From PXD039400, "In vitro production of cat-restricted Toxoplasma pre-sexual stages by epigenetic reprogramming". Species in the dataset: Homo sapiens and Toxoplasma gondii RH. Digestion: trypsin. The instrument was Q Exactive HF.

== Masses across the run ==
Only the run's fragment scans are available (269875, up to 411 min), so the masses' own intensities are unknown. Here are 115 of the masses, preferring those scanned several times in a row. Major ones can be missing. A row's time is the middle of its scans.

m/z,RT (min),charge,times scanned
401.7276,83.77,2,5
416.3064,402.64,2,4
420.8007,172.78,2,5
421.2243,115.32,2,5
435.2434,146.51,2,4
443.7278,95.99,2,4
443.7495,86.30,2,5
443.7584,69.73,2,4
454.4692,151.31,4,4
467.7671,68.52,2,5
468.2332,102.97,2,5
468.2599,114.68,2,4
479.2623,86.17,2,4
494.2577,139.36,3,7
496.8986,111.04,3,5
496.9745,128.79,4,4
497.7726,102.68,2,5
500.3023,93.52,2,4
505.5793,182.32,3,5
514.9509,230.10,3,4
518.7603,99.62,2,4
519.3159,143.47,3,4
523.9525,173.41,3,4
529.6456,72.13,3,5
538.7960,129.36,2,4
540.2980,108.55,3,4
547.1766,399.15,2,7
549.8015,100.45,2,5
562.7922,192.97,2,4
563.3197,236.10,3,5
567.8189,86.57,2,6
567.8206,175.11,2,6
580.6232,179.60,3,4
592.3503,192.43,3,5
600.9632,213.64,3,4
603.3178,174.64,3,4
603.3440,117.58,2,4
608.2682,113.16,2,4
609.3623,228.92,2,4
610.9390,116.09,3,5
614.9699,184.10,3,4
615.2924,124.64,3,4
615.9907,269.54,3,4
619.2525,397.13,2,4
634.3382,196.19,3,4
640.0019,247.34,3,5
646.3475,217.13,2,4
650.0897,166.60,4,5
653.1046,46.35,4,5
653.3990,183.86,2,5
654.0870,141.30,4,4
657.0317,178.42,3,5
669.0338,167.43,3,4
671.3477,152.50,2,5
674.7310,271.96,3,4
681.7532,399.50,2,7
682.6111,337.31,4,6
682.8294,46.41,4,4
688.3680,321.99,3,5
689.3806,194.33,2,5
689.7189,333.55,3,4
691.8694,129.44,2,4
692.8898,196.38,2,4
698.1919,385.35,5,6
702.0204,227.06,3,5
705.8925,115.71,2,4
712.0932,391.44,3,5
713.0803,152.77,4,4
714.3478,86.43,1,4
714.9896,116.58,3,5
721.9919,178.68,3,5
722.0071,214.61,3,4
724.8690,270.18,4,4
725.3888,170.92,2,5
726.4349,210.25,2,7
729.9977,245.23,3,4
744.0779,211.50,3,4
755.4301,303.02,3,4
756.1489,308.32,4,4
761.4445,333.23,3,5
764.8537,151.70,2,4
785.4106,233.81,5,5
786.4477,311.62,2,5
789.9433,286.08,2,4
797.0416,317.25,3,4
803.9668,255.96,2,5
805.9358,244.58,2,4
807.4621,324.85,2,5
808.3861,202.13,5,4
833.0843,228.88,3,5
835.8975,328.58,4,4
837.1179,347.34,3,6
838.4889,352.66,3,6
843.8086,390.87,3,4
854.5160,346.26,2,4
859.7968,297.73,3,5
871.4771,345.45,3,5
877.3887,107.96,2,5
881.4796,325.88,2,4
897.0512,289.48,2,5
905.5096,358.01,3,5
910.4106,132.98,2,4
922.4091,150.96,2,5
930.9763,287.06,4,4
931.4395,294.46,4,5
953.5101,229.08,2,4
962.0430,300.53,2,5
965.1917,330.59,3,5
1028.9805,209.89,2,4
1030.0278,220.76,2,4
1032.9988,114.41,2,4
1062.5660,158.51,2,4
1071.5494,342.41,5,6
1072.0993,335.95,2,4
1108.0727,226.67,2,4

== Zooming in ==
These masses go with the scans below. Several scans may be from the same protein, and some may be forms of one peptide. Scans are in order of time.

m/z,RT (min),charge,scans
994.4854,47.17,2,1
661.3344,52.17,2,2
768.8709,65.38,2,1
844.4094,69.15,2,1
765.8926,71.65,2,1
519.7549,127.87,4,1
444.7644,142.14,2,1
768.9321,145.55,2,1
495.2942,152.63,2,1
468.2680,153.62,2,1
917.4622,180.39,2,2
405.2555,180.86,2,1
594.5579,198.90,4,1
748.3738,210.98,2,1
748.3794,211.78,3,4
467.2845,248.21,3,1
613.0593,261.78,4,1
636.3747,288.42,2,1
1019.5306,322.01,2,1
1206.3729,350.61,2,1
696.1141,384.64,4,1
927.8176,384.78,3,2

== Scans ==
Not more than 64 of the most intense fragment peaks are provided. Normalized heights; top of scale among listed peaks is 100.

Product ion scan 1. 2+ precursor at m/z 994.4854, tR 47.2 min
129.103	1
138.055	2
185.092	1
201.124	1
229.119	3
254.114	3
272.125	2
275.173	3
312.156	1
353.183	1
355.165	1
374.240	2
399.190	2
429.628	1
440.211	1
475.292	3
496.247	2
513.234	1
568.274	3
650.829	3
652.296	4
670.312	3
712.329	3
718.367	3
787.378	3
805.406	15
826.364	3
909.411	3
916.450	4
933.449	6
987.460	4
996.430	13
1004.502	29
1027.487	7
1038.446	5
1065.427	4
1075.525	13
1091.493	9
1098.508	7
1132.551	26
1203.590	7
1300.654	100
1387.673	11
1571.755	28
Candidate peptides:
1. VETSPSSPAGAAQSNETVAGK (99%)
Source protein: Uncharacterized protein (BN1205_109170, A0A0F7V306, Toxoplasma gondii)
Peak labels: y1-H2O (129.103), SP internal (185.092), a2 (201.124), b2 (229.119), SPS-H2O internal (254.114), SPS internal (272.125), y3 (275.173), b3-H2O (312.156), y4 (374.240), b4-H2O (399.190), PSSPA internal (440.211), y5 (475.292), b5-H2O (496.247), y14^2 (650.829), b7-H2O (670.312), y7 (718.367), y8 (805.406), y9-NH3 (916.450), y9 (933.449), y10-NH3 (987.460), y10 (1004.502), y11 (1075.525), y12 (1132.551), y13 (1203.590), y14 (1300.654), y15 (1387.673), y17 (1571.755)

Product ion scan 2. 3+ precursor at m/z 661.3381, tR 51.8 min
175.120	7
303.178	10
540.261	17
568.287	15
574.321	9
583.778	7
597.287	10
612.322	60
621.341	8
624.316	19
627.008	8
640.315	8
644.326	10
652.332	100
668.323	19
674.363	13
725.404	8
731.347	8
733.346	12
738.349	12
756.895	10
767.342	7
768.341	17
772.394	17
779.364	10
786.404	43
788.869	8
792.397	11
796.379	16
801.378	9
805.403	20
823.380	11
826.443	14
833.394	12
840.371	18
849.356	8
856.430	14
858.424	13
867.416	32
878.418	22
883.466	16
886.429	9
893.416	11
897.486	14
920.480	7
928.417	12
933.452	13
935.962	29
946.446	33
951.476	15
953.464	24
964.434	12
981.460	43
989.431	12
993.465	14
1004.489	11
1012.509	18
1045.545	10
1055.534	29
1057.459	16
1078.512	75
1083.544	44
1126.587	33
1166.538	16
Candidate peptides:
1. GGGVGAAADTVATAHDQDLKK (90%)
Source protein: Uncharacterized protein (BN1205_109170, A0A0F7V306, Toxoplasma gondii)
Peak labels: b17-H2O^2 (731.347), y14^2 (756.895), b18-H2O^2 (788.869), y15^2 (792.397), b11 (856.430), y7 (883.466), y9 (1055.534), y10 (1126.587)

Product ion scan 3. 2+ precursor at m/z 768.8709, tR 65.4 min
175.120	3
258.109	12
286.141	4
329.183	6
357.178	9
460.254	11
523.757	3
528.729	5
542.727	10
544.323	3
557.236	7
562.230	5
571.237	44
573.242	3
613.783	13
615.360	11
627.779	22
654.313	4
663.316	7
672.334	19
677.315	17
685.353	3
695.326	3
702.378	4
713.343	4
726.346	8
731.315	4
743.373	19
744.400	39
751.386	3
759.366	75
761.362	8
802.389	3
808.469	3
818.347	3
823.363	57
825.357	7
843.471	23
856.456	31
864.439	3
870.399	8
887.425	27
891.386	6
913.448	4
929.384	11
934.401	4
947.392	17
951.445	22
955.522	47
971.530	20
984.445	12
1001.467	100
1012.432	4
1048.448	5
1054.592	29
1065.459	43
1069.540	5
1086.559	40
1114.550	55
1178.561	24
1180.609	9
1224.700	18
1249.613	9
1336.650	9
Candidate peptides:
1. AESYDQVEAQLQR (99%)
Source protein: Uncharacterized protein (BN1205_109170, A0A0F7V306, Toxoplasma gondii)
Peak labels: y1 (175.120), y4 (544.323), y5 (615.360), y6 (744.400), y7 (843.471), y8 (971.530), y9-NH3 (1069.540), y9 (1086.559), y10 (1249.613), y11 (1336.650)

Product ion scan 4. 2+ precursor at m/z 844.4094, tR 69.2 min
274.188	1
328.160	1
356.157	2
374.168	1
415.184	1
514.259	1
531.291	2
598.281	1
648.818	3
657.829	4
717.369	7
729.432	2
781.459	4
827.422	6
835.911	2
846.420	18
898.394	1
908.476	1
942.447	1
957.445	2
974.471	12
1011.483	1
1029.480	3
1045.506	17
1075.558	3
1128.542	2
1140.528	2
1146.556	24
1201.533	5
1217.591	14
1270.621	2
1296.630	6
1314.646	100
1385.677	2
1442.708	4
Candidate peptides:
1. TGSGAPATAQEWNLER (99%)
Source protein: Putative splicing factor 3A subunit 2 (BN1205_068780, B9PN20, Toxoplasma gondii)
Peak labels: b5-H2O (356.157), b5 (374.168), y4-NH3 (514.259), y4 (531.291), PATAQE internal (598.281), y11-H2O^2 (648.818), y11^2 (657.829), y5 (717.369), y6 (846.420), y7-NH3 (957.445), y7 (974.471), y8 (1045.506), y9-H2O (1128.542), y9 (1146.556), y10 (1217.591), y11-H2O (1296.630), y11 (1314.646), y12 (1385.677), y13 (1442.708)

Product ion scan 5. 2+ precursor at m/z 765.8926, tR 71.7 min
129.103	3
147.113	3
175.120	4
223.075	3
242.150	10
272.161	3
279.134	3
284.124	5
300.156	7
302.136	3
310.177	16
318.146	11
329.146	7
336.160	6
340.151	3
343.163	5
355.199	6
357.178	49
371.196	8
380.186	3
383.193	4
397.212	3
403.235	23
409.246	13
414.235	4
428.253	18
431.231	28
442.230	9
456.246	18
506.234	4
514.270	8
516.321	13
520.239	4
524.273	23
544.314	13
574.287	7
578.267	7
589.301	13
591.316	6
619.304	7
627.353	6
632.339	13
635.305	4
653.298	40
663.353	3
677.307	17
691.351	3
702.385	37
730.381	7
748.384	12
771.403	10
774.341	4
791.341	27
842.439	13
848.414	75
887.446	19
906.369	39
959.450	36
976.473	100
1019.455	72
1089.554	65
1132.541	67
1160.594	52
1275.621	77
Candidate peptides:
1. AAIDALQSENETLR (99%)
Source protein: Uncharacterized protein (BN1205_109170, A0A0F7V306, Toxoplasma gondii)
Peak labels: y1 (175.120), AID internal (300.156), b4 (371.196), a5 (414.235), b5 (442.230), y5 (632.339), y13^2 (730.381), y7 (848.414), y8-NH3 (959.450), y8 (976.473), y9 (1089.554), y10 (1160.594), y11 (1275.621)

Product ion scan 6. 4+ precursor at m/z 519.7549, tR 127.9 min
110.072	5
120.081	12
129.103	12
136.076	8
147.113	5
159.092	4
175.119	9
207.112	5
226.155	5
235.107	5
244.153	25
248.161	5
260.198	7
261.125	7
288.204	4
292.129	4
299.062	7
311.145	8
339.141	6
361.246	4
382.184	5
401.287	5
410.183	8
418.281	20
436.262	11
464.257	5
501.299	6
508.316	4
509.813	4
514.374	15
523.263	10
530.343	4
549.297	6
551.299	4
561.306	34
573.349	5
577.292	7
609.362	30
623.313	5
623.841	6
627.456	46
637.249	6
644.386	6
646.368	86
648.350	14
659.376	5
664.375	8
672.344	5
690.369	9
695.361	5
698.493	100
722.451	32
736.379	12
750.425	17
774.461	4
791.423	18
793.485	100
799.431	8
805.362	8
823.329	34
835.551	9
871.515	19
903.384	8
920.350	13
Candidate peptides: unknown

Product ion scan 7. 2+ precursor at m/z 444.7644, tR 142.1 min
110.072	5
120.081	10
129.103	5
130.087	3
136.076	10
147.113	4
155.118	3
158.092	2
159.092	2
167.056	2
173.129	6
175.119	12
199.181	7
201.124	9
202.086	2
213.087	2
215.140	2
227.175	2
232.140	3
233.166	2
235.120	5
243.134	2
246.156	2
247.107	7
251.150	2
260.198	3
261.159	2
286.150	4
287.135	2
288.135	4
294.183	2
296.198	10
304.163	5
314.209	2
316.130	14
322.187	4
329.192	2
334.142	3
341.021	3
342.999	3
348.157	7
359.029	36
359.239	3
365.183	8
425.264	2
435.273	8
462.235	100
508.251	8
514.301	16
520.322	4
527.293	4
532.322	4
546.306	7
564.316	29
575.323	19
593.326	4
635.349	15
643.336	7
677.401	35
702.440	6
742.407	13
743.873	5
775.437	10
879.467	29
Candidate peptides:
1. LSLLGSNGK (60%)
Source protein: Phosphatidylinositol 3-and 4-kinase (TGVEG_266010, V5BDT5, Toxoplasma gondii), if the peptide is right
Peak labels: y1-H2O (129.103), y1-NH3 (130.087), y1 (147.113), a2 (173.129), b2 (201.124), b3-H2O (296.198), b3 (314.209), y5 (462.235), y6 (575.323), b8 (742.407), y8 (775.437)

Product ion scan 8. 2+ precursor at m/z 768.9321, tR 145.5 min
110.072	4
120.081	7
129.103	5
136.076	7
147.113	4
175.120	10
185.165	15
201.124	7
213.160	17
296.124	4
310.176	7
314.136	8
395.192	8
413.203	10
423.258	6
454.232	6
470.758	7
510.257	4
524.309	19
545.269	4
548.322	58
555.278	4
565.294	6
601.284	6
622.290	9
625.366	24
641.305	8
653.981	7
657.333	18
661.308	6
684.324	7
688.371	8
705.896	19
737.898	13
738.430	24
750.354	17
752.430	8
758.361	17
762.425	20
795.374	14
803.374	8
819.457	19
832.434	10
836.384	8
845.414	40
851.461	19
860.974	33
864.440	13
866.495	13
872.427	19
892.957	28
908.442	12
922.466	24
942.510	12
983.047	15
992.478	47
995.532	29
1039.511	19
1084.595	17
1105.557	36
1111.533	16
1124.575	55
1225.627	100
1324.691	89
Candidate peptides:
1. LVVTEEQLTTLYK (99%)
Source protein: Uncharacterized protein (BN1205_109170, A0A0F7V306, Toxoplasma gondii)
Peak labels: y1-H2O (129.103), immonium Y (136.076), y1 (147.113), a2 (185.165), b2 (213.160), y2 (310.176), y3 (423.258), y4 (524.309), y5 (625.366), y6 (738.430), y7 (866.495), y8 (995.532), y9 (1124.575), y10 (1225.627), y11 (1324.691)

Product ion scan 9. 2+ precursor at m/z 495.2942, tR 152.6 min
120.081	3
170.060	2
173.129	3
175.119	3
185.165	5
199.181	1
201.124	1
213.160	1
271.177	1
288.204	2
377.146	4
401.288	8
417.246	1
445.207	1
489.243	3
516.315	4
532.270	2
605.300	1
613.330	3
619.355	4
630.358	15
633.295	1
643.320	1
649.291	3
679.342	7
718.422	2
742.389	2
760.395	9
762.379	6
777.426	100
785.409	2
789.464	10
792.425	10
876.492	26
Candidate peptides:
1. IVFNDLLR (99%)
Source protein: Oligoendopeptidase F, putative (BN1205_067420, B9Q811, Toxoplasma gondii)
Peak labels: immonium F (120.081), y1 (175.119), a2 (185.165), b2 (213.160), y2-NH3 (271.177), y2 (288.204), FND internal (377.146), y3 (401.288), y4 (516.315), y5-NH3 (613.330), y5 (630.358), y6-NH3 (760.395), y6 (777.426), y7 (876.492)

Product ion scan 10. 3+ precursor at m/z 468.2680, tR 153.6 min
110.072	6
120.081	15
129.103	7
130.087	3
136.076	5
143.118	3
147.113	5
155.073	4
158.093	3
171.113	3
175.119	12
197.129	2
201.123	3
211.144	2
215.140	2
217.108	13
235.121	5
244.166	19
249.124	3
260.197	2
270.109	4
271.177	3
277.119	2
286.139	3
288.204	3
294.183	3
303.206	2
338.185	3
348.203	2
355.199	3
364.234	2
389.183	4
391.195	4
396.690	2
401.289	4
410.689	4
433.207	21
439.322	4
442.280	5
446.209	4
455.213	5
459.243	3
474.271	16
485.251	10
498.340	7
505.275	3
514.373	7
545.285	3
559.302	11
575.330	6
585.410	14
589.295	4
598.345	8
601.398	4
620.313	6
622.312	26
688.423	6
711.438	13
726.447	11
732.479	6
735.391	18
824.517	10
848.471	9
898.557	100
Candidate peptides:
1. FAVDGVLHYLLR (90%)
Source protein: Phosphatidylinositol 3-and 4-kinase (TGVEG_266010, V5BDT5, Toxoplasma gondii)
Peak labels: immonium H (110.072), immonium F (120.081), immonium Y (136.076), y1-NH3 (158.093), y1 (175.119), y2-NH3 (271.177), y2 (288.204), y3 (401.289), b4 (433.207), b6 (589.295)

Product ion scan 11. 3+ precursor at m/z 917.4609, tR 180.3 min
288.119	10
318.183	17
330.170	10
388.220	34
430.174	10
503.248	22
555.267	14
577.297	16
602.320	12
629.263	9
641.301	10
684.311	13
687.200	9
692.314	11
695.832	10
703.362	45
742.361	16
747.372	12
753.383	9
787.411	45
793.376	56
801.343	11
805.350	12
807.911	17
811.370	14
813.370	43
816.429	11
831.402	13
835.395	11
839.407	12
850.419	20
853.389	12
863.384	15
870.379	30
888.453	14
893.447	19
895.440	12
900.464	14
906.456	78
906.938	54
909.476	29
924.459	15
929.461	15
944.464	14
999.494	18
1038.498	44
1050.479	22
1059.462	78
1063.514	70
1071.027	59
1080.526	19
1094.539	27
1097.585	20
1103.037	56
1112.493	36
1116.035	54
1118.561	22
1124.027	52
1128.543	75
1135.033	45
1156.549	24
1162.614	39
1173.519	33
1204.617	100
Candidate peptides: no confident match

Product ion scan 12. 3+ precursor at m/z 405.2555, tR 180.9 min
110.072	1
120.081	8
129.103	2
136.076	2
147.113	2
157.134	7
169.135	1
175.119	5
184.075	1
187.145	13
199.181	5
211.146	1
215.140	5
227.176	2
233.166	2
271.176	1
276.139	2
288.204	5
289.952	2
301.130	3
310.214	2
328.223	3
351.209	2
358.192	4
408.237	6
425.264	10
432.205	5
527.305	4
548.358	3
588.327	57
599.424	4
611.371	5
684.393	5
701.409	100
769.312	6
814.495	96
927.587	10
Candidate peptides:
1. ALTLLLYHLR at M+1 (50%)
2. ALTLILYHLR at M+1 (50%)
I/L variants: identical fragment masses.
Source protein: Uncharacterized protein (BN1205_109170, A0A0F7V306, Toxoplasma gondii)
Peak labels (top candidate): immonium H (110.072), immonium Y (136.076), a2 (157.134), y1 (175.119), LT-CO internal (187.145), LL-CO internal (199.181), LT internal (215.140), LL internal (227.176), y2-NH3 (271.176), y2 (288.204), YH internal (301.130), LTL-H2O internal (310.214), LTL internal (328.223), y5^2 (351.209), y3-NH3 (408.237), y3 (425.264), y4 (588.327), y5 (701.409), y6 (814.495), y7 (927.587)

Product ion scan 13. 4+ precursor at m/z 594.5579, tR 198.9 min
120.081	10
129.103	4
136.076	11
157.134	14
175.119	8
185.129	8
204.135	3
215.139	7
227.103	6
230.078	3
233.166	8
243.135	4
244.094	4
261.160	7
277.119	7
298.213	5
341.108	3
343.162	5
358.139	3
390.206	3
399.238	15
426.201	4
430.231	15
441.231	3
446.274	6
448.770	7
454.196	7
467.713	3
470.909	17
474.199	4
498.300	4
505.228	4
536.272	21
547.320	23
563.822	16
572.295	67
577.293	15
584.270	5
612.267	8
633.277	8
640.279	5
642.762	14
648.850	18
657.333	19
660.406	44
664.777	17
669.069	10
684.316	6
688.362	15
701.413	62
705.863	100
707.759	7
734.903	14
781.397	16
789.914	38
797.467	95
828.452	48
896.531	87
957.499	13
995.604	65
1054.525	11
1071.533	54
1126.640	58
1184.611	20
Candidate peptides:
1. ALLFEIDYPEINEGAKPYHR (99%)
Source protein: Putative splicing factor 3A subunit 2 (BN1205_068780, B9PN20, Toxoplasma gondii)
Peak labels: immonium F (120.081), immonium Y (136.076), a2 (157.134), y1 (175.119), b2 (185.129), b3 (298.213), y12^3 (470.909), FEID internal (505.228), y9^2 (536.272), y4 (572.295), y11^2 (657.333), y12^2 (705.863), y7 (828.452), y8 (957.499), y9-NH3 (1054.525), y9 (1071.533), y10 (1184.611)

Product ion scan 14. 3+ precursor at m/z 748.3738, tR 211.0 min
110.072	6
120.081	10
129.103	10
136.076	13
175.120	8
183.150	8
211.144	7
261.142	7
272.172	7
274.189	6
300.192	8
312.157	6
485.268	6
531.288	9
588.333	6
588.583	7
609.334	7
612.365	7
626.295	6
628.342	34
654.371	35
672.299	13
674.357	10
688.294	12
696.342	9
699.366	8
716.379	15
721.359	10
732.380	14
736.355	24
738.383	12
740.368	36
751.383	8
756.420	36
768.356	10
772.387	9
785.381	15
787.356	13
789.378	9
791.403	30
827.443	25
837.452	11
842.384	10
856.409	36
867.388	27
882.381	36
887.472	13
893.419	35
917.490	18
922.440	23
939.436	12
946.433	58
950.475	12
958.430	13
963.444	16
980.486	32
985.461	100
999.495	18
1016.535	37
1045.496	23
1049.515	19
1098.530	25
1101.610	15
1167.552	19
Candidate peptides:
1. RQEEEIAELEEGLEAAAVEK (90%)
Source protein: Uncharacterized protein (BN1205_109170, A0A0F7V306, Toxoplasma gondii)
Peak labels: y1-H2O (129.103), y6 (588.333), b5 (672.299), y19^3 (696.342), y7-H2O (699.366), y14-NH3^2 (721.359), b6-NH3 (768.356), b6 (785.381), b7 (856.409), y9 (887.472), b8 (985.461), y10-NH3 (999.495), y10 (1016.535), b9 (1098.530)

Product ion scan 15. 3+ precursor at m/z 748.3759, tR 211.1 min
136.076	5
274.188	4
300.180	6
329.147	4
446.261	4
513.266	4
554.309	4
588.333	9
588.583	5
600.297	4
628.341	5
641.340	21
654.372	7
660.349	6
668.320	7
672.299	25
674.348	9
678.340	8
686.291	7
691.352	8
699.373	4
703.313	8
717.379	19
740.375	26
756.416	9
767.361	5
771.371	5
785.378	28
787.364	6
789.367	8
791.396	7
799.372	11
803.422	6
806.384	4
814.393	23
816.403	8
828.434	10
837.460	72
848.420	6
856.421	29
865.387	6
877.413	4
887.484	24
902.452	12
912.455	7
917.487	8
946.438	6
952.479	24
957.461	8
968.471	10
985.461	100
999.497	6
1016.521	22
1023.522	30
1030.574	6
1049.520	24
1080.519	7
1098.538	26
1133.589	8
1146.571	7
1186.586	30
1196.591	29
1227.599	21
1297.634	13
The same precursor as scan 14 and at about the same time. Shared peaks include that scan's b5, b6, b7, b8, b9, y6, y9 and y10.
Candidate peptides:
1. RQEEEIAELEEGLEAAAVEK (99%)
Source protein: Uncharacterized protein (BN1205_109170, A0A0F7V306, Toxoplasma gondii)
Peak labels: y4 (446.261), y6 (588.333), b5 (672.299), y7-H2O (699.373), y7 (717.379), b6-H2O (767.361), b6 (785.378), b7 (856.421), y9 (887.484), a8 (957.461), b8 (985.461), y10-NH3 (999.497), y10 (1016.521), b9-H2O (1080.519), b9 (1098.538), b10 (1227.599)

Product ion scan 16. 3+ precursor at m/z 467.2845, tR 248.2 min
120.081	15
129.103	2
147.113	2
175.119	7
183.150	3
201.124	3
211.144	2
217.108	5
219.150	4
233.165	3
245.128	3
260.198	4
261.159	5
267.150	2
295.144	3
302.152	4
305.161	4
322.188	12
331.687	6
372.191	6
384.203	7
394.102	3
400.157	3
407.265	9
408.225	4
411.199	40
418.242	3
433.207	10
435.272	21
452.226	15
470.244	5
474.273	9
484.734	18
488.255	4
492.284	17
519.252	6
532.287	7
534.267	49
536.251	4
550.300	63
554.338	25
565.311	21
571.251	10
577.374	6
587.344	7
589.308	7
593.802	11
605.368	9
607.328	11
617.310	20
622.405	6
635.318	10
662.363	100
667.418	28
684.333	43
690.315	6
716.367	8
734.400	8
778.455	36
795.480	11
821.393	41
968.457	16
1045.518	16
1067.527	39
Candidate peptides:
1. KVYTIQLFFLK (99%)
Source protein: Putative splicing factor 3A subunit 2 (BN1205_068780, B9PN20, Toxoplasma gondii)
Peak labels: immonium F (120.081), y1-H2O (129.103), y1 (147.113), b2-NH3 (211.144), y2 (260.198), y3 (407.265), b4-H2O (474.273), b4 (492.284), y4 (554.338), a5 (577.374), b5 (605.368), y5 (667.418), y6-NH3 (778.455), y6 (795.480)

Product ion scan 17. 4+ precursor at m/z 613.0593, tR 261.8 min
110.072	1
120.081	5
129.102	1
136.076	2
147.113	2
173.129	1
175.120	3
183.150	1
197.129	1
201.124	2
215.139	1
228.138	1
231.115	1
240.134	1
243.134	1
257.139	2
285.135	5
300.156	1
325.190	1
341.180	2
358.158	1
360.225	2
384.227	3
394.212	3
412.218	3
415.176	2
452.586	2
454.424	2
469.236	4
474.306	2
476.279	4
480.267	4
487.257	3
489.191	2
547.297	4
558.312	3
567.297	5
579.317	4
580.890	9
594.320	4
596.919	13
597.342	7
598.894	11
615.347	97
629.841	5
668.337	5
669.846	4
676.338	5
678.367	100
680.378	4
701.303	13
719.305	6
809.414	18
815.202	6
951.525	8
Candidate peptides:
1. HFPYSSIFDPAIDRDIEALSR (90%)
Source protein: Oligoendopeptidase F, putative (BN1205_067420, B9Q811, Toxoplasma gondii)
Peak labels: immonium H (110.072), immonium F (120.081), immonium Y (136.076), SI-CO internal (173.129), y1 (175.120), SI internal (201.124), IE-CO internal (215.139), IE internal (243.134), a2 (257.139), b2 (285.135), AID internal (300.156), DIE internal (358.158), y12^3 (452.586), y8^2 (480.267), y10^2 (594.320), y11^2 (629.841), PAIDRD internal (668.337), y12-NH3^2 (669.846), y12^2 (678.367), b6-H2O (701.303), b6 (719.305), y14^2 (809.414)

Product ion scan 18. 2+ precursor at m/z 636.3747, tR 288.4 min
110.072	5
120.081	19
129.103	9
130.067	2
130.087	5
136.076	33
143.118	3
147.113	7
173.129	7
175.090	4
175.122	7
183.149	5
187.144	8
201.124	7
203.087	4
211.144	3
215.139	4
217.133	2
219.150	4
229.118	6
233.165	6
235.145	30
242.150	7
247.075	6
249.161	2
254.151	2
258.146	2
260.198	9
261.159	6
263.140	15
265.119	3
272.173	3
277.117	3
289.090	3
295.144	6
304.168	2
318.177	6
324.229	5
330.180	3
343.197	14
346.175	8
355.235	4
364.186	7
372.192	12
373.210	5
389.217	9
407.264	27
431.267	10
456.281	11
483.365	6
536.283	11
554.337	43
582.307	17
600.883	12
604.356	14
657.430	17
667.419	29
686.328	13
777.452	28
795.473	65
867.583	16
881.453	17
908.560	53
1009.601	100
Relative to scan 16, this peptide measures about 128.10 Da lighter. Recurring here: that scan's y1, y2, y3, y4, y5 and y6. Moved by the same mass: that scan's b4 to 364.186 (b3 here).
Candidate peptides:
1. VYTIQLFFLK (99%)
Source protein: Putative splicing factor 3A subunit 2 (BN1205_068780, B9PN20, Toxoplasma gondii)
Peak labels: immonium F (120.081), y1-H2O (129.103), y1-NH3 (130.087), immonium Y (136.076), y1 (147.113), TI-CO internal (187.144), TI internal (215.139), LF-CO internal (233.165), a2 (235.145), IQ internal (242.150), y2 (260.198), LF internal (261.159), b2 (263.140), YT internal (265.119), FF internal (295.144), TIQ internal (343.197), b3-H2O (346.175), IQL internal (355.235), b3 (364.186), QLF internal (389.217), y3 (407.264), TIQL internal (456.281), QLFF internal (536.283), y4 (554.337), y5 (667.419), y6 (795.473), y7 (908.560), y8 (1009.601)

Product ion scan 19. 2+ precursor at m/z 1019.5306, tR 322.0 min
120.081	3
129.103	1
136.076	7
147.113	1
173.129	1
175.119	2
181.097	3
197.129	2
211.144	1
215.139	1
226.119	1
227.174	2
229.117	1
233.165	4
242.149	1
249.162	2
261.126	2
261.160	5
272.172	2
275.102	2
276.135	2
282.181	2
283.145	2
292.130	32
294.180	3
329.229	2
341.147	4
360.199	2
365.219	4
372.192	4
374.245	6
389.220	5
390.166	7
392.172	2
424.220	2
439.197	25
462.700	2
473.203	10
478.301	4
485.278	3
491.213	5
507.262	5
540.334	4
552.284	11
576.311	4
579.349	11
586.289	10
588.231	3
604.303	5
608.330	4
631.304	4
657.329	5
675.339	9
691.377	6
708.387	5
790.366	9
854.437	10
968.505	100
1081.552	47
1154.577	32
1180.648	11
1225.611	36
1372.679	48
Candidate peptides:
1. YQFLLFAADPYETIAFK at M+1 (99%)
Source protein: Putative splicing factor 3A subunit 2 (BN1205_068780, B9PN20, Toxoplasma gondii)
Peak labels: immonium F (120.081), y1-H2O (129.103), immonium Y (136.076), y1 (147.113), TI-H2O internal (197.129), TI internal (215.139), LL internal (227.174), FL-CO internal (233.165), PY internal (261.126), FL internal (261.160), b2-NH3 (275.102), QF internal (276.135), b2 (292.130), y2 (294.180), y3 (365.219), FLL internal (374.245), QFL internal (389.220), PYE internal (390.166), b3 (439.197), y4 (478.301), PYET internal (491.213), b4 (552.284), y5 (579.349), y11-H2O^2 (604.303), PYETIA internal (675.339), y6-NH3 (691.377), y6 (708.387), y7-NH3 (854.437), y8 (968.505), y10 (1154.577), y11 (1225.611), y12 (1372.679)

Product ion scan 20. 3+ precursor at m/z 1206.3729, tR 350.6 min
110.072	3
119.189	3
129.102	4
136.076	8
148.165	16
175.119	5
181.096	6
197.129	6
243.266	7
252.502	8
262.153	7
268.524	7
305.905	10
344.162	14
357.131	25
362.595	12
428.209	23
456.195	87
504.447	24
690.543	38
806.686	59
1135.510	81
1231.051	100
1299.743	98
Candidate peptides: none found

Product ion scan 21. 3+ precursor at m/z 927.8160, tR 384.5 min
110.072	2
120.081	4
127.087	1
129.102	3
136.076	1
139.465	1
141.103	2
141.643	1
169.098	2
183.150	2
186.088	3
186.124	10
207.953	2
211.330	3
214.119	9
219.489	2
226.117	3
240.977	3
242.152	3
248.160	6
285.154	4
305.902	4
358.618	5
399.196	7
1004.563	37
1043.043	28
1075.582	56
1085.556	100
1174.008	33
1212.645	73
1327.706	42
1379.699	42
Candidate peptides:
1. NVANNVSDETIDALIHAGETVAVSLTK (90%)
Source protein: Oligoendopeptidase F, putative (BN1205_067420, B9Q811, Toxoplasma gondii)
Peak labels: immonium H (110.072), y1-H2O (129.102), AN internal (186.088), a2 (186.124), b2 (214.119), y2 (248.160), b3 (285.154), b4 (399.196), y10 (1004.563), y11 (1075.582), y21^2 (1085.556), y12 (1212.645)

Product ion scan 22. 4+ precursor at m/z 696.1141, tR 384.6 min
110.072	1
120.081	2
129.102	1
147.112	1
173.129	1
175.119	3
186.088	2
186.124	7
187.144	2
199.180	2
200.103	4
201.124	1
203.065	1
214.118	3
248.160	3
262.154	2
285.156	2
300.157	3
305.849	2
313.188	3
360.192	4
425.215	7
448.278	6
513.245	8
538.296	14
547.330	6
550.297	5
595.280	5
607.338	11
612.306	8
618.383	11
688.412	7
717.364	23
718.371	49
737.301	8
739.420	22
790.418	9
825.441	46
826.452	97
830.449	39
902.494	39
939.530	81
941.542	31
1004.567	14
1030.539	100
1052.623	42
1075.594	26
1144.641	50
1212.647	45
Same neutral mass as scan 21, in a different charge state and at about the same time. Shared peaks include that scan's b2, b3, y2, y10, y11 and y12.
Candidate peptides:
1. NVANNVSDETIDALIHAGETVAVSLTK (90%)
Source protein: Oligoendopeptidase F, putative (BN1205_067420, B9Q811, Toxoplasma gondii)
Peak labels: immonium H (110.072), y1-H2O (129.102), y1 (147.112), a2 (186.124), b2 (214.118), y2 (248.160), b3 (285.156), y4 (448.278), b5 (513.245), y11^2 (538.296), b6-NH3 (595.280), b6 (612.306), y6 (618.383), y10 (1004.567), y11 (1075.594), y12 (1212.647)

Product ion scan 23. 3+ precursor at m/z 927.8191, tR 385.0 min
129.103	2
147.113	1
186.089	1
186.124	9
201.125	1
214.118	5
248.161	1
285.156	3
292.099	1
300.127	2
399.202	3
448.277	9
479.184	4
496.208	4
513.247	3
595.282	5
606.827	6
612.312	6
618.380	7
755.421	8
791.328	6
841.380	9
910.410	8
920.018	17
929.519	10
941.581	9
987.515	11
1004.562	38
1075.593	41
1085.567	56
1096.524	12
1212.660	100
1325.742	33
Same neutral mass as scan 22, in a different charge state and at about the same time. The peaks in common include scan 22's b6, y1, y2, y4, y6, y10, y11 and y12.
Candidate peptides:
1. NVANNVSDETIDALIHAGETVAVSLTK (99%)
Source protein: Oligoendopeptidase F, putative (BN1205_067420, B9Q811, Toxoplasma gondii)
Peak labels: y1-H2O (129.103), y1 (147.113), AN internal (186.089), a2 (186.124), TV internal (201.125), b2 (214.118), y2 (248.161), b3 (285.156), b4 (399.202), y4 (448.277), b5 (513.247), b6-NH3 (595.282), y12^2 (606.827), b6 (612.312), y6 (618.380), y18^2 (920.018), y9-H2O (929.519), y10 (1004.562), y11 (1075.593), y21^2 (1085.567), y12 (1212.660), y13 (1325.742)

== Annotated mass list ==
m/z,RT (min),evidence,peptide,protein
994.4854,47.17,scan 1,VETSPSSPAGAAQSNETVAGK,Uncharacterized protein (A0A0F7V306)
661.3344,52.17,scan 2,GGGVGAAADTVATAHDQDLKK,Uncharacterized protein (A0A0F7V306)
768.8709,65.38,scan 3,AESYDQVEAQLQR,Uncharacterized protein (A0A0F7V306)
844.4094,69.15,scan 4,TGSGAPATAQEWNLER,Putative splicing factor 3A subunit 2 (B9PN20)
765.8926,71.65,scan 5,AAIDALQSENETLR,Uncharacterized protein (A0A0F7V306)
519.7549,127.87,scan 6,unassigned,-
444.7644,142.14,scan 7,LSLLGSNGK (uncertain),"Phosphatidylinositol 3-and 4-kinase (V5BDT5), if the peptide is right"
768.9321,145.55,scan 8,LVVTEEQLTTLYK,Uncharacterized protein (A0A0F7V306)
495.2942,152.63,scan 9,IVFNDLLR,"Oligoendopeptidase F, putative (B9Q811)"
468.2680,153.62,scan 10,FAVDGVLHYLLR,Phosphatidylinositol 3-and 4-kinase (V5BDT5)
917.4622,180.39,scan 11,unassigned,-
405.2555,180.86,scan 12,ALTLLLYHLR at M+1 (I or L uncertain),Uncharacterized protein (A0A0F7V306)
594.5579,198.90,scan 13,ALLFEIDYPEINEGAKPYHR,Putative splicing factor 3A subunit 2 (B9PN20)
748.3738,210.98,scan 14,RQEEEIAELEEGLEAAAVEK,Uncharacterized protein (A0A0F7V306)
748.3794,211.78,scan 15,RQEEEIAELEEGLEAAAVEK,Uncharacterized protein (A0A0F7V306)
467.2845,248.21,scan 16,KVYTIQLFFLK,Putative splicing factor 3A subunit 2 (B9PN20)
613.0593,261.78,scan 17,HFPYSSIFDPAIDRDIEALSR,"Oligoendopeptidase F, putative (B9Q811)"
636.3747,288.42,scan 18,VYTIQLFFLK,Putative splicing factor 3A subunit 2 (B9PN20)
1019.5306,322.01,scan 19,YQFLLFAADPYETIAFK at M+1,Putative splicing factor 3A subunit 2 (B9PN20)
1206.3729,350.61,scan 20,unassigned,-
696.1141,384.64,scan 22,NVANNVSDETIDALIHAGETVAVSLTK,"Oligoendopeptidase F, putative (B9Q811)"
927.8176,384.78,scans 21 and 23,NVANNVSDETIDALIHAGETVAVSLTK,"Oligoendopeptidase F, putative (B9Q811)"

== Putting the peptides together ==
- Scans 1, 2, 3, 5, 8, 12, 14 and 15: 7 peptides of Uncharacterized protein (BN1205_109170, A0A0F7V306, Toxoplasma gondii). These scans cover residues 167-187, 252-272, 324-343, 520-533, 720-729, 1135-1147 and 1553-1565 of its 1570 residues.
- Scans 4, 13, 16, 18 and 19: 5 peptides of Putative splicing factor 3A subunit 2 (BN1205_068780, B9PN20, Toxoplasma gondii). These scans cover residues 14-29, 135-154, 171-187 and 209-219 of its 242 residues.
- Scans 9, 17, 21, 22 and 23: 3 peptides of Oligoendopeptidase F, putative (BN1205_067420, B9Q811, Toxoplasma gondii). These scans cover residues 77-97, 314-340 and 486-493 of its 667 residues.